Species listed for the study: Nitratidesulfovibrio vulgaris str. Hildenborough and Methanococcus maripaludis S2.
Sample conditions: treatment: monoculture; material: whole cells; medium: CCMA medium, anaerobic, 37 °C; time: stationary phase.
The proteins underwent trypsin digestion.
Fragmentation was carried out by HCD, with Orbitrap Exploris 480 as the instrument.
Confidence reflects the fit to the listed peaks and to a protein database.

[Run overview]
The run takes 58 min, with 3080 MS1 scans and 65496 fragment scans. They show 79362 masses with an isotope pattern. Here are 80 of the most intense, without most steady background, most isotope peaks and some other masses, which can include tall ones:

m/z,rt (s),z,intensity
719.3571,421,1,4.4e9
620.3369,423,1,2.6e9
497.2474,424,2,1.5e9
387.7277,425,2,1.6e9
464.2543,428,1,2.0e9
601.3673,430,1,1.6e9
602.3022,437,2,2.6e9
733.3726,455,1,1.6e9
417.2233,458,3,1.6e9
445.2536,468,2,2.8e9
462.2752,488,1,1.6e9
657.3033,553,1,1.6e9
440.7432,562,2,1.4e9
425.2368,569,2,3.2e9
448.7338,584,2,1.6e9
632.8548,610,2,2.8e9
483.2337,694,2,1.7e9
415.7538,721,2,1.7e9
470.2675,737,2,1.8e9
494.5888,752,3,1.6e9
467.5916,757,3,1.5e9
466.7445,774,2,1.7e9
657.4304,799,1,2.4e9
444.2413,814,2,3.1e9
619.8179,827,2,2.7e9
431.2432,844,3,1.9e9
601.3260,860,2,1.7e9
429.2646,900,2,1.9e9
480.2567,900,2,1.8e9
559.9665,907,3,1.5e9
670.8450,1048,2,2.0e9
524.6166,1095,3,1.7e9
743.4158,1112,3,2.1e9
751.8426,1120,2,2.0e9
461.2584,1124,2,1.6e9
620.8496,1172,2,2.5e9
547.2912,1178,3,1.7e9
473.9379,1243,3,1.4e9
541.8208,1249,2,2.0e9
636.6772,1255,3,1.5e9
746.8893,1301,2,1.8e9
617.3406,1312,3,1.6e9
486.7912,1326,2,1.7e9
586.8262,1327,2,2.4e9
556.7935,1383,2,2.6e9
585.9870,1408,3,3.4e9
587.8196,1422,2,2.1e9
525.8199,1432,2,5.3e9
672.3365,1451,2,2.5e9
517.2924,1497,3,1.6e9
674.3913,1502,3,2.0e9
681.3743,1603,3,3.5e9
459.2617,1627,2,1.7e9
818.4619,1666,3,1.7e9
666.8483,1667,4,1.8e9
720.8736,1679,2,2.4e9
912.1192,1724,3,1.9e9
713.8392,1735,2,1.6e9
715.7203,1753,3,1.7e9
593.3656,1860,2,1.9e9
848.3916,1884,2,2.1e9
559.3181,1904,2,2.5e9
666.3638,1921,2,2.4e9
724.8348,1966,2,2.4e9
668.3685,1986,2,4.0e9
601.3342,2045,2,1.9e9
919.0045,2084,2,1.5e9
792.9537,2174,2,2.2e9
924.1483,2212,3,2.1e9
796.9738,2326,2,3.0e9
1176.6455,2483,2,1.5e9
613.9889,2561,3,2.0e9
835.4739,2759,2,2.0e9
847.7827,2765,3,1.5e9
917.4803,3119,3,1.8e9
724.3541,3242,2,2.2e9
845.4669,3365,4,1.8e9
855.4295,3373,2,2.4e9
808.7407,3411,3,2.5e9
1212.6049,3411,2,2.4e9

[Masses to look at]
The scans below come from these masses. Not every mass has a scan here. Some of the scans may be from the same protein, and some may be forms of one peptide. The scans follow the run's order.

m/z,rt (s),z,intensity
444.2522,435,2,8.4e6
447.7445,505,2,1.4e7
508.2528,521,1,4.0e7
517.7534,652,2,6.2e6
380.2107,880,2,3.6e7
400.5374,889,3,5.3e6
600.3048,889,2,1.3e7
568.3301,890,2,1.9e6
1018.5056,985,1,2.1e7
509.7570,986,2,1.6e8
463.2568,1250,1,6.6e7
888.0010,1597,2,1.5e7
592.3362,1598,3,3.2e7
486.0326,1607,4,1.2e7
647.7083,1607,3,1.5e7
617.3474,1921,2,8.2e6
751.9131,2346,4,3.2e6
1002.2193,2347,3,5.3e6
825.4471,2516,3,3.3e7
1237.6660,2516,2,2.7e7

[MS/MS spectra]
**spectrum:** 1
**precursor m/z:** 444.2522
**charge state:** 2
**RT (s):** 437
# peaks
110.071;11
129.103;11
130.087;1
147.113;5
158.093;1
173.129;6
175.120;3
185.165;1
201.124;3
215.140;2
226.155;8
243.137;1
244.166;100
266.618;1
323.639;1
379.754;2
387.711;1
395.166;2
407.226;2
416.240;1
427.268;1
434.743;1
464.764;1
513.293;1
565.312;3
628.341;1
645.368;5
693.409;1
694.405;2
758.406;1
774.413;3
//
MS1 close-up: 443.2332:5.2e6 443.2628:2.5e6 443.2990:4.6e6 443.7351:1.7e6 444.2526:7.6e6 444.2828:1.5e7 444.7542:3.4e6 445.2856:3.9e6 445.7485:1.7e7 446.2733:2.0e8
Likeliest peptide: LENVEKR (prob. 45%); alternatively IENVEKR (prob. 45%)
Mass alone cannot separate the I and L versions.
Assignments, assuming the first: y1 +R (175.120), y5 (645.368), y6 +E (774.413), y6(2+) (387.711), b2 +LE (243.137), y1-NH3 (158.093), y5-NH3 (628.341), a2 (215.140)

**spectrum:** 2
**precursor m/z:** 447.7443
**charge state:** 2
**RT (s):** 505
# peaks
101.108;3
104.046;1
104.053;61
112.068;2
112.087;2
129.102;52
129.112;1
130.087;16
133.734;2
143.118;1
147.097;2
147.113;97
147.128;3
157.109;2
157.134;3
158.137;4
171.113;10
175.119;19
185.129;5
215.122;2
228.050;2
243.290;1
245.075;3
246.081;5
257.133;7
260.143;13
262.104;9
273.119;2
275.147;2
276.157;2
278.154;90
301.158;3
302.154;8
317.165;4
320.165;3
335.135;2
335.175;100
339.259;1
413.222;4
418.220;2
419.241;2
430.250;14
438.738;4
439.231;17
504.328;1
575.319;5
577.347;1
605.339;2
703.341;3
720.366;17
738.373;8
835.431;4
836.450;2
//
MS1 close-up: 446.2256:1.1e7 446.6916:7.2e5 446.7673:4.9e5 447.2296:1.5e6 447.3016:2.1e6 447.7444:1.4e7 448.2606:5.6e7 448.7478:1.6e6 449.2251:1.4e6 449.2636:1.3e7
Likeliest peptide: RYVSVDR (prob. 85%)
Assignments: y1 +R (175.119), y5 (575.319), y6 +Y (738.373), b3 +RYV (419.241), b5 +SV (605.339), b6 +D (720.366), y1-H2O (157.109), y2-NH3 (273.119), b6-NH3 (703.341), a1 (129.112), a5 (577.347), p-H2O(2+) (438.738), p-NH3(2+) (439.231), R-NH3 immonium (112.087)

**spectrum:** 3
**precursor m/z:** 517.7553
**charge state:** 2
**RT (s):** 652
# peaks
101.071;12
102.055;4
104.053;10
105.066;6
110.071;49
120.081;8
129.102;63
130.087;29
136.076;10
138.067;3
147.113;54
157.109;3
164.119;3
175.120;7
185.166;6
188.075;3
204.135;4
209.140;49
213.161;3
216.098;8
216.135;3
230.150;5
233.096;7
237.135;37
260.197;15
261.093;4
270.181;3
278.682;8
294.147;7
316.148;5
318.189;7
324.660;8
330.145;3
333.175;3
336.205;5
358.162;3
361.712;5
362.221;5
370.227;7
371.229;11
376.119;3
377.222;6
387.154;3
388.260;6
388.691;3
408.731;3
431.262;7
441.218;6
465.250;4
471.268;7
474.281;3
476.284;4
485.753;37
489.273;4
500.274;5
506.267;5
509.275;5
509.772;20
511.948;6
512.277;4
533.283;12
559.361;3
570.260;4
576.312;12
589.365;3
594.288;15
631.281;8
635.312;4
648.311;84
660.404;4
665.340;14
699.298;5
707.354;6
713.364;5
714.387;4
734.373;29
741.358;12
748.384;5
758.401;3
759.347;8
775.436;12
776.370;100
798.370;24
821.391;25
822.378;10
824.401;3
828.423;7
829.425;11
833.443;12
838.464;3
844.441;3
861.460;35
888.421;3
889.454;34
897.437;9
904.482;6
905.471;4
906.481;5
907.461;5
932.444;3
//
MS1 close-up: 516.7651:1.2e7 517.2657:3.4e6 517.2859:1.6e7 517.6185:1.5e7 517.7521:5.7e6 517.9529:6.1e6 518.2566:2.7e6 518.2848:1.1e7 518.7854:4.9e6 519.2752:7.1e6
Likeliest peptide: HVVEEFM(ox)K (prob. 99%)
Assignments: y1 +K (147.113), y2 +M(ox) (294.147), y3 +F (441.218), y4 +E (570.260), y5 +E (699.298), y6 +V (798.370), y7 +V (897.437), b2 +HV (237.135), b3 +V (336.205), b4 +E (465.250), b5 +E (594.288), b6 +F (741.358), y1-H2O (129.102), y1-NH3 (130.087), y2-CH4SO (230.150), y3-CH4SO (377.222), y6-CH4SO (734.373), y7-CH4SO (833.443), b3-H2O (318.189), a2 (209.140), a6 (713.364), p-CH4SO(2+) (485.753), int(VEE) (358.162), E immonium (102.055), M immonium (104.053), H immonium (110.071), F immonium (120.081)
Likely also present: RKGELEDYKLNGK, 3+, precursor 517.28. Ions: y2 (204.135), y4 (431.262), b4 (471.268), y5 (559.361), b7 (828.423)

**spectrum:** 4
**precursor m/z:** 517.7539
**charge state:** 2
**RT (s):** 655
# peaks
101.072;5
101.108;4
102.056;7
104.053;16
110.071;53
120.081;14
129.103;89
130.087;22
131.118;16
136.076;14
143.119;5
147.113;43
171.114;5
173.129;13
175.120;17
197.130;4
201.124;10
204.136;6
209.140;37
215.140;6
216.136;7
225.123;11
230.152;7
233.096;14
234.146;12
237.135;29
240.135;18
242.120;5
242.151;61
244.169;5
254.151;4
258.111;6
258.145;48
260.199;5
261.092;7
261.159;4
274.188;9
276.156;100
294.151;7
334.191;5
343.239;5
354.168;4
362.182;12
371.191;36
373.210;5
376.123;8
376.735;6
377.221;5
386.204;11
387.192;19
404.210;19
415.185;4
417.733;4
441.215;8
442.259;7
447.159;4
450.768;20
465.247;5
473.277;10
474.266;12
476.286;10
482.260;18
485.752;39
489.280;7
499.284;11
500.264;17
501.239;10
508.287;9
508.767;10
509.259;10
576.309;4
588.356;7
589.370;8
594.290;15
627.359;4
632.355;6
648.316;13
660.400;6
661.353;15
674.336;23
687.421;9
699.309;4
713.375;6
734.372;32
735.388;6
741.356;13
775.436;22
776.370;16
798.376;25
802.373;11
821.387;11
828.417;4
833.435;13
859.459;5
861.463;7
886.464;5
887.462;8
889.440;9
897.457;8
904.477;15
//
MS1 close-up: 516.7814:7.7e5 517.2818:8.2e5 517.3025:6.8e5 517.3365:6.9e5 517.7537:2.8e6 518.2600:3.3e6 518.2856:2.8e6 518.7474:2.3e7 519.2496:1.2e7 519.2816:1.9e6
The same precursor as scan 3 and at about the same time. Shared peaks include scan 3's b4, b5, b6, y1, y2, y3, y5 and y6.
Likeliest peptide: HVVEEFM(ox)K (prob. 99%)
Assignments: y1 +K (147.113), y2 +M(ox) (294.151), y3 +F (441.215), y5 +EE (699.309), y6 +V (798.376), b2 +HV (237.135), b4 +VE (465.247), b5 +E (594.290), b6 +F (741.356), y1-H2O (129.103), y1-NH3 (130.087), y2-CH4SO (230.152), y3-CH4SO (377.221), y6-CH4SO (734.372), b6-H2O(2+) (362.182), a2 (209.140), p-CH4SO(2+) (485.752), K immonium (101.108), E immonium (102.056), M immonium (104.053), H immonium (110.071), F immonium (120.081)

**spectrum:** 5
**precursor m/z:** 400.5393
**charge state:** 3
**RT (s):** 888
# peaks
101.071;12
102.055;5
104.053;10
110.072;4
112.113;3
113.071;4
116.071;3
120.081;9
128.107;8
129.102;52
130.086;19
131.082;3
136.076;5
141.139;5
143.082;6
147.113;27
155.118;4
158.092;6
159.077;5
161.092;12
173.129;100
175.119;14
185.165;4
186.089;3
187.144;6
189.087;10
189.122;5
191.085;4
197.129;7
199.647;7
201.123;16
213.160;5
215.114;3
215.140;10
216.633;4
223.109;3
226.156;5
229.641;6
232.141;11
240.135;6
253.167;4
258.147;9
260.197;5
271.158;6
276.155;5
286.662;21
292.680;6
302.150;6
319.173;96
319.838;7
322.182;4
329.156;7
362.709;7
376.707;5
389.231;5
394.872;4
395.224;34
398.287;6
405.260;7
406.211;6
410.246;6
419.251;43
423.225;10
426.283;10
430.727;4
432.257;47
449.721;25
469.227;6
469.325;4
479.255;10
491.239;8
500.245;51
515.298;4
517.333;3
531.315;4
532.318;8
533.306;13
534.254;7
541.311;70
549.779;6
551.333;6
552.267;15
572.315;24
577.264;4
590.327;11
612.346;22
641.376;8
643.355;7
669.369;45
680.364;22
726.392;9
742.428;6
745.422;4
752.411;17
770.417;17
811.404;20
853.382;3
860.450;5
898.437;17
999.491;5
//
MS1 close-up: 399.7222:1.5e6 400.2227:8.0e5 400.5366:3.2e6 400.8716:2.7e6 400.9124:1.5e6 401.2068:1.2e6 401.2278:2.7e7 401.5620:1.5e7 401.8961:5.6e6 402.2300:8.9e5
Likeliest peptide: TVTSMKEFEK (prob. 99%)
Assignments: y1 +K (147.113), y2 +E (276.155), y3 +F (423.225), y4 +E (552.267), y5 +K (680.364), y6 +M (811.404), y6(2+) (406.211), y7 +S (898.437), y7(2+) (449.721), y8 +T (999.491), y8(2+) (500.245), y9(2+) +V (549.779), b2 +TV (201.123), y1-H2O (129.102), y1-NH3 (130.086), y2-H2O (258.147), y4-H2O (534.254), y8-H2O(2+) (491.239), a2 (173.129), E immonium (102.055), M immonium (104.053), F immonium (120.081)
Likely also present: LRGVDAGTLSGR, 3+, precursor 401.23. Ions: y1 (175.119), y2 (232.141), y3 (319.173), b4 (426.283), y4 (432.257), y5 (533.306), b5 (541.311), y6 (590.327), b6 (612.346), b7 (669.369), b8 (770.417)

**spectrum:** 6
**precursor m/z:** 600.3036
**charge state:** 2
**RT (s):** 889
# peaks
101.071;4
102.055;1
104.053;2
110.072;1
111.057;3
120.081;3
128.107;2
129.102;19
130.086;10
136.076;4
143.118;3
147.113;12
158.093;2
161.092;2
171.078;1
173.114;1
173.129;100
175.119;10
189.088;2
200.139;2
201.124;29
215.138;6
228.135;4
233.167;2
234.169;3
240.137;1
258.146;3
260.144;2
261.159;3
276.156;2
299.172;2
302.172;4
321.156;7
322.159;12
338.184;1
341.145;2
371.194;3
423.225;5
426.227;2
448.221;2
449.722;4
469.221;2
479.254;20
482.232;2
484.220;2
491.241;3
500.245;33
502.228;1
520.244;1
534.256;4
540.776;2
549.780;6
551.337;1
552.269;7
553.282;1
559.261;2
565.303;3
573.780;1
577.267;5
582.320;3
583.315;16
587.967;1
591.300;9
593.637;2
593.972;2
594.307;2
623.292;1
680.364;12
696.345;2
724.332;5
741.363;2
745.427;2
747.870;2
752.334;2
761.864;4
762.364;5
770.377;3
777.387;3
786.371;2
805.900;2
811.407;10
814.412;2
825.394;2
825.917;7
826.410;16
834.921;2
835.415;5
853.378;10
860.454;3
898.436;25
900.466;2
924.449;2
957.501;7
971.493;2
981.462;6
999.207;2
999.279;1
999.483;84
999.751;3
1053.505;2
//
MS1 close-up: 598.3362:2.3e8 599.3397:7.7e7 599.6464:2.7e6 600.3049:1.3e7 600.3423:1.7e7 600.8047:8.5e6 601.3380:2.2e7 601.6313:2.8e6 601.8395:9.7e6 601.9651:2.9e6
Same neutral mass as scan 5, at another charge and at about the same time. Shared peaks include scan 5's y4, y5, y6, y7, y7(2+), y8, y8(2+) and y9(2+).
Likeliest peptide: TVTSMKEFEK (prob. 99%)
Assignments: y1 +K (147.113), y2 +E (276.156), y3 +F (423.225), y4 +E (552.269), y5 +K (680.364), y6 +M (811.407), y7 +S (898.436), y7(2+) (449.722), y8 +T (999.483), y8(2+) (500.245), y9(2+) +V (549.780), b2 +TV (201.124), b3 +T (302.172), b5 +SM (520.244), b7 +KE (777.387), b8 +F (924.449), y1-H2O (129.102), y1-NH3 (130.086), y2-H2O (258.146), y4-H2O (534.256), y8-H2O(2+) (491.241), y9-H2O(2+) (540.776), b4-H2O (371.194), a2 (173.129), p-H2O(2+) (591.300), int(TS-CO) (161.092), int(TS-H2O) (171.078), int(TS) (189.088), int(MK) (260.144), int(TSMK) (448.221), E immonium (102.055), M immonium (104.053), F immonium (120.081)

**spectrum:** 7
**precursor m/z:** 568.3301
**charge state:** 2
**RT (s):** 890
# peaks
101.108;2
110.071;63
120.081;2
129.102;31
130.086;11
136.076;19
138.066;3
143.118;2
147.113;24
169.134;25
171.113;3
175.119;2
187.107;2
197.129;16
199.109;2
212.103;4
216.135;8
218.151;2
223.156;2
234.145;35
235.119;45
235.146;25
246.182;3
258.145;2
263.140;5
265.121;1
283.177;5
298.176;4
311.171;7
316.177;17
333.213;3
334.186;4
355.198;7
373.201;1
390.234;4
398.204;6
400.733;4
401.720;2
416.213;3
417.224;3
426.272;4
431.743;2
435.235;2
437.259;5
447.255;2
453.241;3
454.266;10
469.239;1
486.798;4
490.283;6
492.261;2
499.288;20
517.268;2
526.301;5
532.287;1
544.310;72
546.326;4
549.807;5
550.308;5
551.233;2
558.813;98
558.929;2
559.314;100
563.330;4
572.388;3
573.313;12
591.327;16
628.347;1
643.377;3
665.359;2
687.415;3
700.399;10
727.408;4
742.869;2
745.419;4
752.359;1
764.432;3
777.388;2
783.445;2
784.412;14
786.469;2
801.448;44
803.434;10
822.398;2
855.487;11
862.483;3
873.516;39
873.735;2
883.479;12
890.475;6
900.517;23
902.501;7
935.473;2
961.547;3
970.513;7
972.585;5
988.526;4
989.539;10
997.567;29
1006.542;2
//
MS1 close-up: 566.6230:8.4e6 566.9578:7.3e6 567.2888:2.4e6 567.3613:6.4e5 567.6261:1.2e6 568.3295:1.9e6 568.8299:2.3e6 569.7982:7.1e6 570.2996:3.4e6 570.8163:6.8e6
Likeliest peptide: YVSVDRGIVK (prob. 99%)
Assignments: y1 +K (147.113), y2 +V (246.182), y5 +RGI (572.388), y6 +D (687.415), y8 +SV (873.516), y8(2+) (437.259), y9 +V (972.585), y9(2+) (486.798), b2 +YV (263.140), b7 (777.388), b8 +I (890.475), b9 +V (989.539), y1-H2O (129.102), y1-NH3 (130.086), a2 (235.146), a8 (862.483), a9 (961.547), K immonium (101.108), Y immonium (136.076)

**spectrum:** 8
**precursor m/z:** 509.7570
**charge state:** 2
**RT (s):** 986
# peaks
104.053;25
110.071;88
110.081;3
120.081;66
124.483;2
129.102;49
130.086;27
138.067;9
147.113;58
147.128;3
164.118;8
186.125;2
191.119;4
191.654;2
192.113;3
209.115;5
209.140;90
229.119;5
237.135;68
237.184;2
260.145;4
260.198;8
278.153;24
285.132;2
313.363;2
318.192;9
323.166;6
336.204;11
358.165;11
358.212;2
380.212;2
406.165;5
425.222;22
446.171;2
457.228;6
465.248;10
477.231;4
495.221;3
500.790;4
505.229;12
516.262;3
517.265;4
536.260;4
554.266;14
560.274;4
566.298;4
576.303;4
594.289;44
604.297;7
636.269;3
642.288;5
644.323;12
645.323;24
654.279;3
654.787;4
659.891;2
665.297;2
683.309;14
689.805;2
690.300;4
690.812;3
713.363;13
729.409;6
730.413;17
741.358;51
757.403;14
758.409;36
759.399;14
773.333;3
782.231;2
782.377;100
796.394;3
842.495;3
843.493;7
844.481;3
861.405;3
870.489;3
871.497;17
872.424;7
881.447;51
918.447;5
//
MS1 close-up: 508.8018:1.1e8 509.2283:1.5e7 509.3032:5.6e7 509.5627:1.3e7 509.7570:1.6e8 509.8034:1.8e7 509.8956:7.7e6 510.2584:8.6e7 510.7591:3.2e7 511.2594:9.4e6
Against scan 4, this peptide measures about 15.99 Da lighter. Recurring here: scan 4's b2, b4, b5, b6 and y1. Shifted by that mass: scan 4's y2 to 278.153, y3 to 425.222, y5 to 683.309, y6 to 782.377.
Likeliest peptide: HVVEEFMK (prob. 99%)
Assignments: y1 +K (147.113), y2 +M (278.153), y3 +F (425.222), y4 +E (554.266), y5 +E (683.309), y6 +V (782.377), y7 +V (881.447), b2 +HV (237.135), b3 +V (336.204), b4 +E (465.248), b5 +E (594.289), b6 +F (741.358), y1-H2O (129.102), y1-NH3 (130.086), y2-H2O (260.145), y4-H2O (536.260), y5-H2O (665.297), b3-H2O (318.192), a2 (209.140), a5 (566.298), a6 (713.363), int(VE) (229.119), int(EEF) (406.165), int(VVEE) (457.228), int(VEEF) (505.229), M immonium (104.053), H immonium (110.071), F immonium (120.081)

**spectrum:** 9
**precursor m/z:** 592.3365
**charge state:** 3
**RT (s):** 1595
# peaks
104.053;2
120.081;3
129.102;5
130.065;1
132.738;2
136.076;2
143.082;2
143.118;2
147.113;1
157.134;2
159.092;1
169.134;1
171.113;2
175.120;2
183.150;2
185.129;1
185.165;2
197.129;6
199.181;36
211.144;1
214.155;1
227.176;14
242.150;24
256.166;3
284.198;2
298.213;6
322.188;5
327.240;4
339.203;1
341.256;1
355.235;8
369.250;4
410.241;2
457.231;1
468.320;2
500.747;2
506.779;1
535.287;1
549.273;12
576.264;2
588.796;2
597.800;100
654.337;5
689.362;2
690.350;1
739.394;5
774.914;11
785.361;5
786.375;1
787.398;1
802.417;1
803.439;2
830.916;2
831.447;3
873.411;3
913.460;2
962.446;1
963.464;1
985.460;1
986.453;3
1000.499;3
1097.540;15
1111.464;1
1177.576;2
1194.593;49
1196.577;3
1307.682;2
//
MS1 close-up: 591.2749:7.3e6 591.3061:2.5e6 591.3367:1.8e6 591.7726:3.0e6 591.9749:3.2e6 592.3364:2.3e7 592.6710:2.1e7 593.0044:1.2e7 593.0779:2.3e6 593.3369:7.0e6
Likeliest peptide: IIAAVIPPSKGNYEFR (prob. 99%)
Assignments: y1 +R (175.120), y2 +F (322.188), y6 (785.361), y7 +K (913.460), y7(2+) (457.231), y8(2+) +S (500.747), y9 +P (1097.540), y9(2+) (549.273), y10 +P (1194.593), y10(2+) (597.800), y11 +I (1307.682), y11(2+) (654.337), y13(2+) +AV (739.394), y14(2+) +A (774.914), b2 +II (227.176), b3 +A (298.213), b4 +A (369.250), b5 +V (468.320), y10-NH3 (1177.576), y10-H2O(2+) (588.796), a2 (199.181), a4 (341.256), int(AA) (143.082), int(AV-CO) (143.118), int(IA-CO) (157.134), int(AV) (171.113), int(IP-CO) (183.150), int(IA) (185.129), int(IP) (211.144), int(AAV) (242.150), int(IAA) (256.166), int(AVI) (284.198), int(IAAV) (355.235), int(PPSK) (410.241), F immonium (120.081), Y immonium (136.076)

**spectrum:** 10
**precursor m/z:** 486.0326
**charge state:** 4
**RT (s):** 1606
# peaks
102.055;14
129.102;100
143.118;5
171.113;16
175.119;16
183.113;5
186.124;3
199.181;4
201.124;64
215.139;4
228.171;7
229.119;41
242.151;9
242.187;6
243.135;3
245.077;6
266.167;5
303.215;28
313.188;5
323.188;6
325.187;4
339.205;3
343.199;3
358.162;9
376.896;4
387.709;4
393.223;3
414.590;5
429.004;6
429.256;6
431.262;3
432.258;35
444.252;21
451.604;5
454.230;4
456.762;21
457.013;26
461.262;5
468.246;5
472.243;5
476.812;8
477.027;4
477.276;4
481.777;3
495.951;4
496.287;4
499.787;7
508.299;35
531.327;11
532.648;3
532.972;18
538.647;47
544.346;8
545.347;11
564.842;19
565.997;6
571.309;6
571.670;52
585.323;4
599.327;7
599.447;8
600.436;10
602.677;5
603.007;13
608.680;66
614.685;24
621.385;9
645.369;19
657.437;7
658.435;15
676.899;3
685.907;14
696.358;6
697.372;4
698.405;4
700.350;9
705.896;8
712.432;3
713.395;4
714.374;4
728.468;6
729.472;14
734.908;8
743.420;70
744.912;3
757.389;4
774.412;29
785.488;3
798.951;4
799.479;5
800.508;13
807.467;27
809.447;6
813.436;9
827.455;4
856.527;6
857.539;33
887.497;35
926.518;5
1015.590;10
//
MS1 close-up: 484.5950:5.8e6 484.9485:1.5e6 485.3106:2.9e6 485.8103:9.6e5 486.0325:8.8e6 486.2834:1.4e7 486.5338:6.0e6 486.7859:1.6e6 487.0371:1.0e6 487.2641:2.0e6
Likeliest peptide: VEVKDELLKLENVEKR (prob. 50%); alternatively VEVKDEIIKLENVEKR (prob. 50%)
Mass alone cannot separate the I and L versions.
Assignments, assuming the first: y1 +R (175.119), y2 +K (303.215), y3 +E (432.258), y4 +V (531.327), y4(2+) (266.167), y5 +N (645.369), y5(2+) (323.188), y6 +E (774.412), y6(2+) (387.709), y7 +L (887.497), y7(2+) (444.252), y8 +K (1015.590), y8(2+) (508.299), y8(3+) (339.205), y9(2+) +L (564.842), y9(3+) (376.896), y10(2+) +L (621.385), y10(3+) (414.590), y11(2+) +E (685.907), y12(2+) +D (743.420), y12(3+) (495.951), y13(2+) +K (807.467), y13(3+) (538.647), y14(3+) +V (571.670), y14(4+) (429.004), y15(3+) +E (614.685), y15(4+) (461.262), b2 +VE (229.119), b5 +VKD (571.309), b6 +E (700.350), b7 +L (813.436), b8 +L (926.518), b12(2+) (705.896), y6-NH3 (757.389), y8-NH3(2+) (499.787), y11-H2O(2+) (676.899), y12-NH3(2+) (734.908), y13-NH3(2+) (798.951), a2 (201.124), p-NH3(4+) (481.777), int(EL-CO) (215.139), int(VK) (228.171), int(LK) (242.187), int(EL) (243.135), int(DE) (245.077), int(VKD) (343.199), int(DEL) (358.162), int(EVKD) (472.243), E immonium (102.055), y14(4+) M+1 (429.256), y12(3+) M+1 (496.287)
Likely also present: LGAAIINGLK, 2+, precursor 485.31. Ions: b2 (171.113), b3 (242.151), b4 (313.188), y4 (431.262), y5 (544.346), y7 (728.468), y9 (856.527)

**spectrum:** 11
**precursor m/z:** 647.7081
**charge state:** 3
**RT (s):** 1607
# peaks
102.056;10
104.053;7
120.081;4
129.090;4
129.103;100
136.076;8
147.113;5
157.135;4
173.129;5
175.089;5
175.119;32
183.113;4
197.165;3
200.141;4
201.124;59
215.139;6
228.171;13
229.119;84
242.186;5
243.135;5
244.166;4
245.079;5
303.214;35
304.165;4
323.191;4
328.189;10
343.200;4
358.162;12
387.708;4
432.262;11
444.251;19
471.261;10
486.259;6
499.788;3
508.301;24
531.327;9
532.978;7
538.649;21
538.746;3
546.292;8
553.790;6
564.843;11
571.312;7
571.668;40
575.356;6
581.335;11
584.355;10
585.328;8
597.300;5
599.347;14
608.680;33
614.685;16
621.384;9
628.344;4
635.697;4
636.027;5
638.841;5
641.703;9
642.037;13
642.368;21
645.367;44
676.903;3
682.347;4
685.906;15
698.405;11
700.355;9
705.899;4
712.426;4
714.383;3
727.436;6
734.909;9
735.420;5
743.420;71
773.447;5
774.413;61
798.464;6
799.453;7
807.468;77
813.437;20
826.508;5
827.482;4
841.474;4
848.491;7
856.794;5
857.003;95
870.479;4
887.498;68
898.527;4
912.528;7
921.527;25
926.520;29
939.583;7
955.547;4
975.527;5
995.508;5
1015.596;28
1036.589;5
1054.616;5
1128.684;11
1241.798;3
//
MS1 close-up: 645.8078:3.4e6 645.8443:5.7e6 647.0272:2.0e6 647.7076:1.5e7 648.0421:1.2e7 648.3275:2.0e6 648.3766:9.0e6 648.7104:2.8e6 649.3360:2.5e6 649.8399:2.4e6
Likeliest peptide: VEVKDELLKLENVEKR (prob. 50%); alternatively VEVKDEIIKLENVEKR (prob. 50%)
Mass alone cannot separate the I and L versions.
Assignments, assuming the first: y1 +R (175.119), y2 +K (303.214), y3 +E (432.262), y4 +V (531.327), y5 +N (645.367), y5(2+) (323.191), y6 +E (774.413), y6(2+) (387.708), y7 +L (887.498), y7(2+) (444.251), y8 +K (1015.596), y8(2+) (508.301), y9 +L (1128.684), y9(2+) (564.843), y10(2+) +L (621.384), y11(2+) +E (685.906), y12(2+) +D (743.420), y13(2+) +K (807.468), y13(3+) (538.649), y14(2+) +V (857.003), y14(3+) (571.668), y15(2+) +E (921.527), y15(3+) (614.685), b2 +VE (229.119), b3 +V (328.189), b5 +KD (571.312), b6 +E (700.355), b7 +L (813.437), b8 +L (926.520), b9 +K (1054.616), b10(2+) +L (584.355), b12(2+) +EN (705.899), y5-NH3 (628.344), y7-NH3 (870.479), y8-NH3(2+) (499.788), y11-H2O(2+) (676.903), y12-NH3(2+) (734.909), y13-H2O(2+) (798.464), y14-NH3(2+) (848.491), y15-H2O(2+) (912.528), b6-H2O (682.347), b10-H2O(2+) (575.356), a2 (201.124), a8 (898.527), p-H2O(3+) (641.703), p-NH3(3+) (642.037), int(EL-CO) (215.139), int(VK) (228.171), int(LK) (242.186), int(EL) (243.135), int(DE) (245.079), int(VKD) (343.200), int(DEL) (358.162), int(NVEK) (471.261), int(KDEL) (486.259), E immonium (102.056), p-NH3(3+) M+1 (642.368)

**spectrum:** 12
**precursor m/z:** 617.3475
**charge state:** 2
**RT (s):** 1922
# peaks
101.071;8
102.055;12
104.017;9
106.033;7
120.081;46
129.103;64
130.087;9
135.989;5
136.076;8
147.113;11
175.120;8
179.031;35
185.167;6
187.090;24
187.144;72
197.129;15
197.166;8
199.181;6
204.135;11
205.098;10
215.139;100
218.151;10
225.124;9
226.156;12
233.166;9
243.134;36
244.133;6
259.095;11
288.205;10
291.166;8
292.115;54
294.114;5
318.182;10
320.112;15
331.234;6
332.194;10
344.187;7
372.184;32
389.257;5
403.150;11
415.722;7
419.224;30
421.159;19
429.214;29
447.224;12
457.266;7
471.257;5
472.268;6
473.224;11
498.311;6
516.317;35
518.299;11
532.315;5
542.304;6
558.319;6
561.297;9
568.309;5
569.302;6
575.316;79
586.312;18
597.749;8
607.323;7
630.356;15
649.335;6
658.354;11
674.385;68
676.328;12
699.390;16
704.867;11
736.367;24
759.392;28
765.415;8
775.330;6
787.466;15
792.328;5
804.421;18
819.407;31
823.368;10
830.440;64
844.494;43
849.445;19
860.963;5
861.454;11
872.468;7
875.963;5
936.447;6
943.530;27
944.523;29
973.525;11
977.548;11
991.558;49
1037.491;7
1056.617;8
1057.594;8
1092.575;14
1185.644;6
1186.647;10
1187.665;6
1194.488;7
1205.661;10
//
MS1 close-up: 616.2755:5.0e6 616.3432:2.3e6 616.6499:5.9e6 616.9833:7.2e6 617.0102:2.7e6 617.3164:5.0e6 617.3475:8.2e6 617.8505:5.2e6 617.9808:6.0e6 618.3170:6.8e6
Likeliest peptide: EIFGLVGVSGAGK (prob. 99%)
Assignments: y1 +K (147.113), y2 +G (204.135), y4 +GA (332.194), y5 +S (419.224), y6 +V (518.299), y7 +G (575.316), y8 +V (674.385), y9 +L (787.466), y10 +G (844.494), y11 +F (991.558), b2 +EI (243.134), b4 +FG (447.224), y1-H2O (129.103), y1-NH3 (130.087), b2-H2O (225.124), b4-H2O (429.214), b5-H2O (542.304), a1 (102.055), a2 (215.139), int(IFG) (318.182), F immonium (120.081)

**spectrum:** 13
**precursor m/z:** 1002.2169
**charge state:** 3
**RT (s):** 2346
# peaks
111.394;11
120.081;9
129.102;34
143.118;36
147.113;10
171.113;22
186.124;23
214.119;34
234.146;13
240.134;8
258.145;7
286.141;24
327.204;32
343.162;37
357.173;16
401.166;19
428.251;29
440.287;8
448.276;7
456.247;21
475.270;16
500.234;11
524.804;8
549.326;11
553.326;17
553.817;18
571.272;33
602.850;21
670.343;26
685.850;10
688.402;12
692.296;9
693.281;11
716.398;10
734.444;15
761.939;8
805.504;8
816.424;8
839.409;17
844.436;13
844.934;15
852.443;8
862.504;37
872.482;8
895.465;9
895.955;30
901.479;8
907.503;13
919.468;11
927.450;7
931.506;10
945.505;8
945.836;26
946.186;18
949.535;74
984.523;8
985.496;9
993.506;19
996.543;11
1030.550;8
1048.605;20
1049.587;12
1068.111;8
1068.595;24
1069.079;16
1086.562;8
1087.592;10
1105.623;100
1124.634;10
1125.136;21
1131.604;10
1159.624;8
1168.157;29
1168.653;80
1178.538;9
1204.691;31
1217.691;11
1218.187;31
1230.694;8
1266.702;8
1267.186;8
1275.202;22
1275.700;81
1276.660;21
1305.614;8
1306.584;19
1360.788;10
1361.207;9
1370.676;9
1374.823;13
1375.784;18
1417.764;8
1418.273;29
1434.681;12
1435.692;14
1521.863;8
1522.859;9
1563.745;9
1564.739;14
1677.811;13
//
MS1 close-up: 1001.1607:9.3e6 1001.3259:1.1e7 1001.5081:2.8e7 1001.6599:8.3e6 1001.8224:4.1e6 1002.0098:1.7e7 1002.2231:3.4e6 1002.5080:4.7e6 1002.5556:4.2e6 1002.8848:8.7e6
Likeliest peptide: AVDGIDVSINEKEIFGLVGVSGAGKTTLSK (prob. 99%)
Assignments: y1 +K (147.113), y2 +S (234.146), y4 +TL (448.276), y5 +T (549.326), y7 +GK (734.444), y9 +GA (862.504), y10 +S (949.535), y10(2+) (475.270), y11 +V (1048.605), y11(2+) (524.804), y12 +G (1105.623), y13 +V (1204.691), y13(2+) (602.850), y16 +FGL (1521.863), y22(2+) (1124.634), y23(2+) +S (1168.157), y24(2+) +V (1217.691), y25(2+) +D (1275.202), y28(2+) +DGI (1417.764), b2 +AV (171.113), b3 +D (286.141), b4 +G (343.162), b5 +I (456.247), b6 +D (571.272), b7 +V (670.343), b13 (1370.676), b13(2+) (685.850), b16(2+) +IFG (844.436), y1-H2O (129.102), y23-NH3(2+) (1159.624), y25-NH3(2+) (1266.702), b9-H2O (852.443), a2 (143.118), a3 (258.145), a5 (428.251), p-NH3(3+) (996.543), int(GK) (186.124), int(GLVG) (327.204), int(DGID) (401.166), F immonium (120.081), b16(2+) M+1 (844.934), y22(2+) M+1 (1125.136), y23(2+) M+1 (1168.653), y24(2+) M+1 (1218.187), y16 M+1 (1522.859)

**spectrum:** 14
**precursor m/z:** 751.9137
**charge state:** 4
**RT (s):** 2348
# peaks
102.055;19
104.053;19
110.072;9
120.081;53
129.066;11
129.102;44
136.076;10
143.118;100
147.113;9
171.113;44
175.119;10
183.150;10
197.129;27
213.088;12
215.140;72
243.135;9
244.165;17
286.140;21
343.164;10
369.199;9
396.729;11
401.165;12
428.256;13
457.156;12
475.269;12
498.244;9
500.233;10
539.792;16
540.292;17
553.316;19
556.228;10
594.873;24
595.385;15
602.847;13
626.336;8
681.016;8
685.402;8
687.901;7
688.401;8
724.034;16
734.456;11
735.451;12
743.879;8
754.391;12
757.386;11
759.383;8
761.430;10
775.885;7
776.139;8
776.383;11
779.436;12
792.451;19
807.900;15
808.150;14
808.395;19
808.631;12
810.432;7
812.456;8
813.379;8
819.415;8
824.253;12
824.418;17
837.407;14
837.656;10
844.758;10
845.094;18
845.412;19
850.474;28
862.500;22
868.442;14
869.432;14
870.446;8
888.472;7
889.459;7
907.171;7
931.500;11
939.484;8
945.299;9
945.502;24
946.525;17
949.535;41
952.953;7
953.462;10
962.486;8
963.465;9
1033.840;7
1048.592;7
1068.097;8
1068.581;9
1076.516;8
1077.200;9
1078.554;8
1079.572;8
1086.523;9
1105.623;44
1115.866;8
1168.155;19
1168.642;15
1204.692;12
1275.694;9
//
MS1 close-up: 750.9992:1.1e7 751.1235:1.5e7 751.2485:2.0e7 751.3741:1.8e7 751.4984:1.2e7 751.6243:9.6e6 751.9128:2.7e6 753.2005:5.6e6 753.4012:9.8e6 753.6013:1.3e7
The same neutral mass as scan 13, in a different charge state and at about the same time. Recurring here: that scan's y9, y10, y10(2+), y11, y12, y13, y13(2+) and y23(2+).
Likeliest peptide: AVDGIDVSINEKEIFGLVGVSGAGKTTLSK (prob. 99%)
Assignments: y1 +K (147.113), y9 (862.500), y10 +S (949.535), y10(2+) (475.269), y11 +V (1048.592), y12 +G (1105.623), y12(2+) (553.316), y13 +V (1204.692), y13(2+) (602.847), y15(2+) +GL (687.901), y16(2+) +F (761.430), y21(2+) (1068.097), y23(2+) +SI (1168.155), y25(3+) +DV (850.474), y27(3+) +GI (907.171), y28(3+) +D (945.502), b2 +AV (171.113), b3 +D (286.140), b4 +G (343.164), b8 (757.386), b9 +I (870.446), y1-H2O (129.102), a2 (143.118), int(DGID) (401.165), E immonium (102.055), F immonium (120.081), y15(2+) M+1 (688.401)

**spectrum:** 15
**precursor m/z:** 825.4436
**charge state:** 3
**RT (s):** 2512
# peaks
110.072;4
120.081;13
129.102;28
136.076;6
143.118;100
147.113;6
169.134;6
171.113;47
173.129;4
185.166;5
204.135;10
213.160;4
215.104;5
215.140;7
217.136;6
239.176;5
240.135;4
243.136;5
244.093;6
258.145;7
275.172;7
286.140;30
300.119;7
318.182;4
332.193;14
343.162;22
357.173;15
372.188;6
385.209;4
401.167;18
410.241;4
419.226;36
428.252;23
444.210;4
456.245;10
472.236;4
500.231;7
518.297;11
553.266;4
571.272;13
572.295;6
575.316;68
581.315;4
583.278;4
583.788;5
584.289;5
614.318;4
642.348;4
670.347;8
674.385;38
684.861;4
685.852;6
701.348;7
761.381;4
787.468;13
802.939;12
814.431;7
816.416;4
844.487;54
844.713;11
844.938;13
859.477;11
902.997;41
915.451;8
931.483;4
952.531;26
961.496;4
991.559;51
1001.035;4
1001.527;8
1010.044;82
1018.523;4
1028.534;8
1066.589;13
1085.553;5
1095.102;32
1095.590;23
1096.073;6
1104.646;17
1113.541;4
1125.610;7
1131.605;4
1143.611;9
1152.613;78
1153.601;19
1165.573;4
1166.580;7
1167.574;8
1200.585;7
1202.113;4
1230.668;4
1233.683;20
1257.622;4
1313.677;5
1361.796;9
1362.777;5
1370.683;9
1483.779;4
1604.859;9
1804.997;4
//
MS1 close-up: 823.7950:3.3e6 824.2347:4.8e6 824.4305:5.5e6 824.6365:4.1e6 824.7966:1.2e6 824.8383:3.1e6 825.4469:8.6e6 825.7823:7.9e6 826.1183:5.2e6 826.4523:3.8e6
Relative to scan 14, this peptide measures about 530.32 Da lighter. Shared peaks include scan 14's b2, b3, b4 and y1. Moved by the same mass, divided by the ion's charge: scan 14's y10 to 419.226 (y5 here), y12 to 575.316 (y7 here), y13 to 674.385 (y8 here), y21(2+) to 802.939 (y16(2+) here), y23(2+) to 902.997 (y18(2+) here).
Likeliest peptide: AVDGIDVSINEKEIFGLVGVSGAGK (prob. 99%)
Assignments: y1 +K (147.113), y2 +G (204.135), y3 +A (275.172), y4 +G (332.193), y5 +S (419.226), y6 +V (518.297), y7 +G (575.316), y8 +V (674.385), y9 +L (787.468), y10 +G (844.487), y11 +F (991.559), y12 +I (1104.646), y13 +E (1233.683), y14 +K (1361.796), y16 +NE (1604.859), y16(2+) (802.939), y17(2+) +I (859.477), y18 +S (1804.997), y18(2+) (902.997), y19(2+) +V (952.531), y20(2+) +D (1010.044), y21(2+) +I (1066.589), y22(2+) +G (1095.102), y23(2+) +D (1152.613), b2 +AV (171.113), b3 +D (286.140), b4 +G (343.162), b5 +I (456.245), b6 +D (571.272), b7 +V (670.347), b11 (1113.541), b13 +KE (1370.683), b13(2+) (685.852), b14 +I (1483.779), y1-H2O (129.102), y20-H2O(2+) (1001.035), y20-NH3(2+) (1001.527), y23-H2O(2+) (1143.611), b6-H2O (553.266), a2 (143.118), a3 (258.145), a5 (428.252), a7 (642.348), a11 (1085.553), int(LV-CO) (185.166), int(LV) (213.160), int(VD) (215.104), int(EI-CO) (215.140), int(EI) (243.136), int(NE) (244.093), int(IFG) (318.182), int(NEK) (372.188), int(VDGI) (385.209), int(DGID) (401.167), int(SINE) (444.210), F immonium (120.081)

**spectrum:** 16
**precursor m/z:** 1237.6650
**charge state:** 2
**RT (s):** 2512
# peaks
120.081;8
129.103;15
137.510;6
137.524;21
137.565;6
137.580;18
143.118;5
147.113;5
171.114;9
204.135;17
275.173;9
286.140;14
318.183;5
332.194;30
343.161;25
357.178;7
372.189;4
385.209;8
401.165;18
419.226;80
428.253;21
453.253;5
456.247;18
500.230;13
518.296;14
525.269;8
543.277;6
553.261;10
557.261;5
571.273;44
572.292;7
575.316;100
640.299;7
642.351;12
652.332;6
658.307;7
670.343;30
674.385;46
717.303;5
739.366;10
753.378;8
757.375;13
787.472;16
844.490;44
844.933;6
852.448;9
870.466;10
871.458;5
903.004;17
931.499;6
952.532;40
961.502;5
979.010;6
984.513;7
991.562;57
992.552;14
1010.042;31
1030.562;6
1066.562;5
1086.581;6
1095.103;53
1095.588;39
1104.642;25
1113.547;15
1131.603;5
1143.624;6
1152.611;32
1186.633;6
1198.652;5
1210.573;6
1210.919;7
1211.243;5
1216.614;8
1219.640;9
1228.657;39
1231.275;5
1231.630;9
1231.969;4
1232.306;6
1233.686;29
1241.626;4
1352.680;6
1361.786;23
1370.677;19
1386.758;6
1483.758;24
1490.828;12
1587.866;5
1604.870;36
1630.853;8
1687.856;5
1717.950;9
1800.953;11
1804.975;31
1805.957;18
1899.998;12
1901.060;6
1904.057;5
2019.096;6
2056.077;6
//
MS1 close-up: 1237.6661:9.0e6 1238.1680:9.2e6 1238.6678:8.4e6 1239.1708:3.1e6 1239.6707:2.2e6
The same neutral mass as scan 15, at another charge and at about the same time. The peaks in common include that scan's y14, y16, y18, y18(2+), y19(2+), y20(2+), y22(2+) and y23(2+).
Likeliest peptide: AVDGIDVSINEKEIFGLVGVSGAGK (prob. 99%)
Assignments: y1 +K (147.113), y2 +G (204.135), y3 +A (275.173), y4 +G (332.194), y5 +S (419.226), y6 +V (518.296), y7 +G (575.316), y8 +V (674.385), y9 +L (787.472), y10 +G (844.490), y11 +F (991.562), y12 +I (1104.642), y13 +E (1233.686), y14 +K (1361.786), y15 +E (1490.828), y16 +N (1604.870), y17 +I (1717.950), y18 +S (1804.975), y18(2+) (903.004), y19 +V (1904.057), y19(2+) (952.532), y20 +D (2019.096), y20(2+) (1010.042), y22(2+) +GI (1095.103), y23(2+) +D (1152.611), b2 +AV (171.114), b3 +D (286.140), b4 +G (343.161), b5 +I (456.247), b6 +D (571.273), b7 +V (670.343), b8 +S (757.375), b9 +I (870.466), b10 +N (984.513), b11 +E (1113.547), b12 +K (1241.626), b13 +E (1370.677), b14 +I (1483.758), b15 +F (1630.853), b16 +G (1687.856), b17 +L (1800.953), b18 +V (1899.998), b19(2+) +G (979.010), b20 +V (2056.077), y1-H2O (129.103), y22-NH3(2+) (1086.581), b6-H2O (553.261), b7-H2O (652.332), b8-H2O (739.366), b9-H2O (852.448), b13-H2O (1352.680), a2 (143.118), a5 (428.253), a6 (543.277), a7 (642.351), p-H2O(2+) (1228.657), int(IFG) (318.183), int(INE) (357.178), int(NEK) (372.189), int(VDGI) (385.209), int(DGID) (401.165), F immonium (120.081)

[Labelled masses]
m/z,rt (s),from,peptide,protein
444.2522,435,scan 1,LENVEKR (I or L uncertain),atwA
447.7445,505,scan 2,RYVSVDR,atwA
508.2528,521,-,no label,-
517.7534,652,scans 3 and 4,HVVEEFM(ox)K,atwA
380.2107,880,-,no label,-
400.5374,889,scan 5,TVTSMKEFEK,atwA
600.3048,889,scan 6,TVTSMKEFEK,atwA
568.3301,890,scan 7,YVSVDRGIVK,atwA
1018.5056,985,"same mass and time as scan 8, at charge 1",HVVEEFMK,atwA
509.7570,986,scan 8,HVVEEFMK,atwA
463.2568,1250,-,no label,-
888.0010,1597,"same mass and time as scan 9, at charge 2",IIAAVIPPSKGNYEFR,atwA
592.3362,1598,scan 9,IIAAVIPPSKGNYEFR,atwA
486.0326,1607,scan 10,VEVKDELLKLENVEKR (I or L uncertain),atwA
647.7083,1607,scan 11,VEVKDELLKLENVEKR (I or L uncertain),atwA
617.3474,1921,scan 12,EIFGLVGVSGAGK,atwA
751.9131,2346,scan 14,AVDGIDVSINEKEIFGLVGVSGAGKTTLSK,atwA
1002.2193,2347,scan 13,AVDGIDVSINEKEIFGLVGVSGAGKTTLSK,atwA
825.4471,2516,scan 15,AVDGIDVSINEKEIFGLVGVSGAGK,atwA
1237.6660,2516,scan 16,AVDGIDVSINEKEIFGLVGVSGAGK,atwA

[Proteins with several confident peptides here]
- Scans 1, 2, 3, 4, 5, 6, 7, 8, 9, 10, 11, 12, 13, 14, 15 and 16: 10 peptides of Methyl coenzyme M reductase, component A2 (atwA, Q6LZK7). These scans cover residues 256-345 of its 531 residues.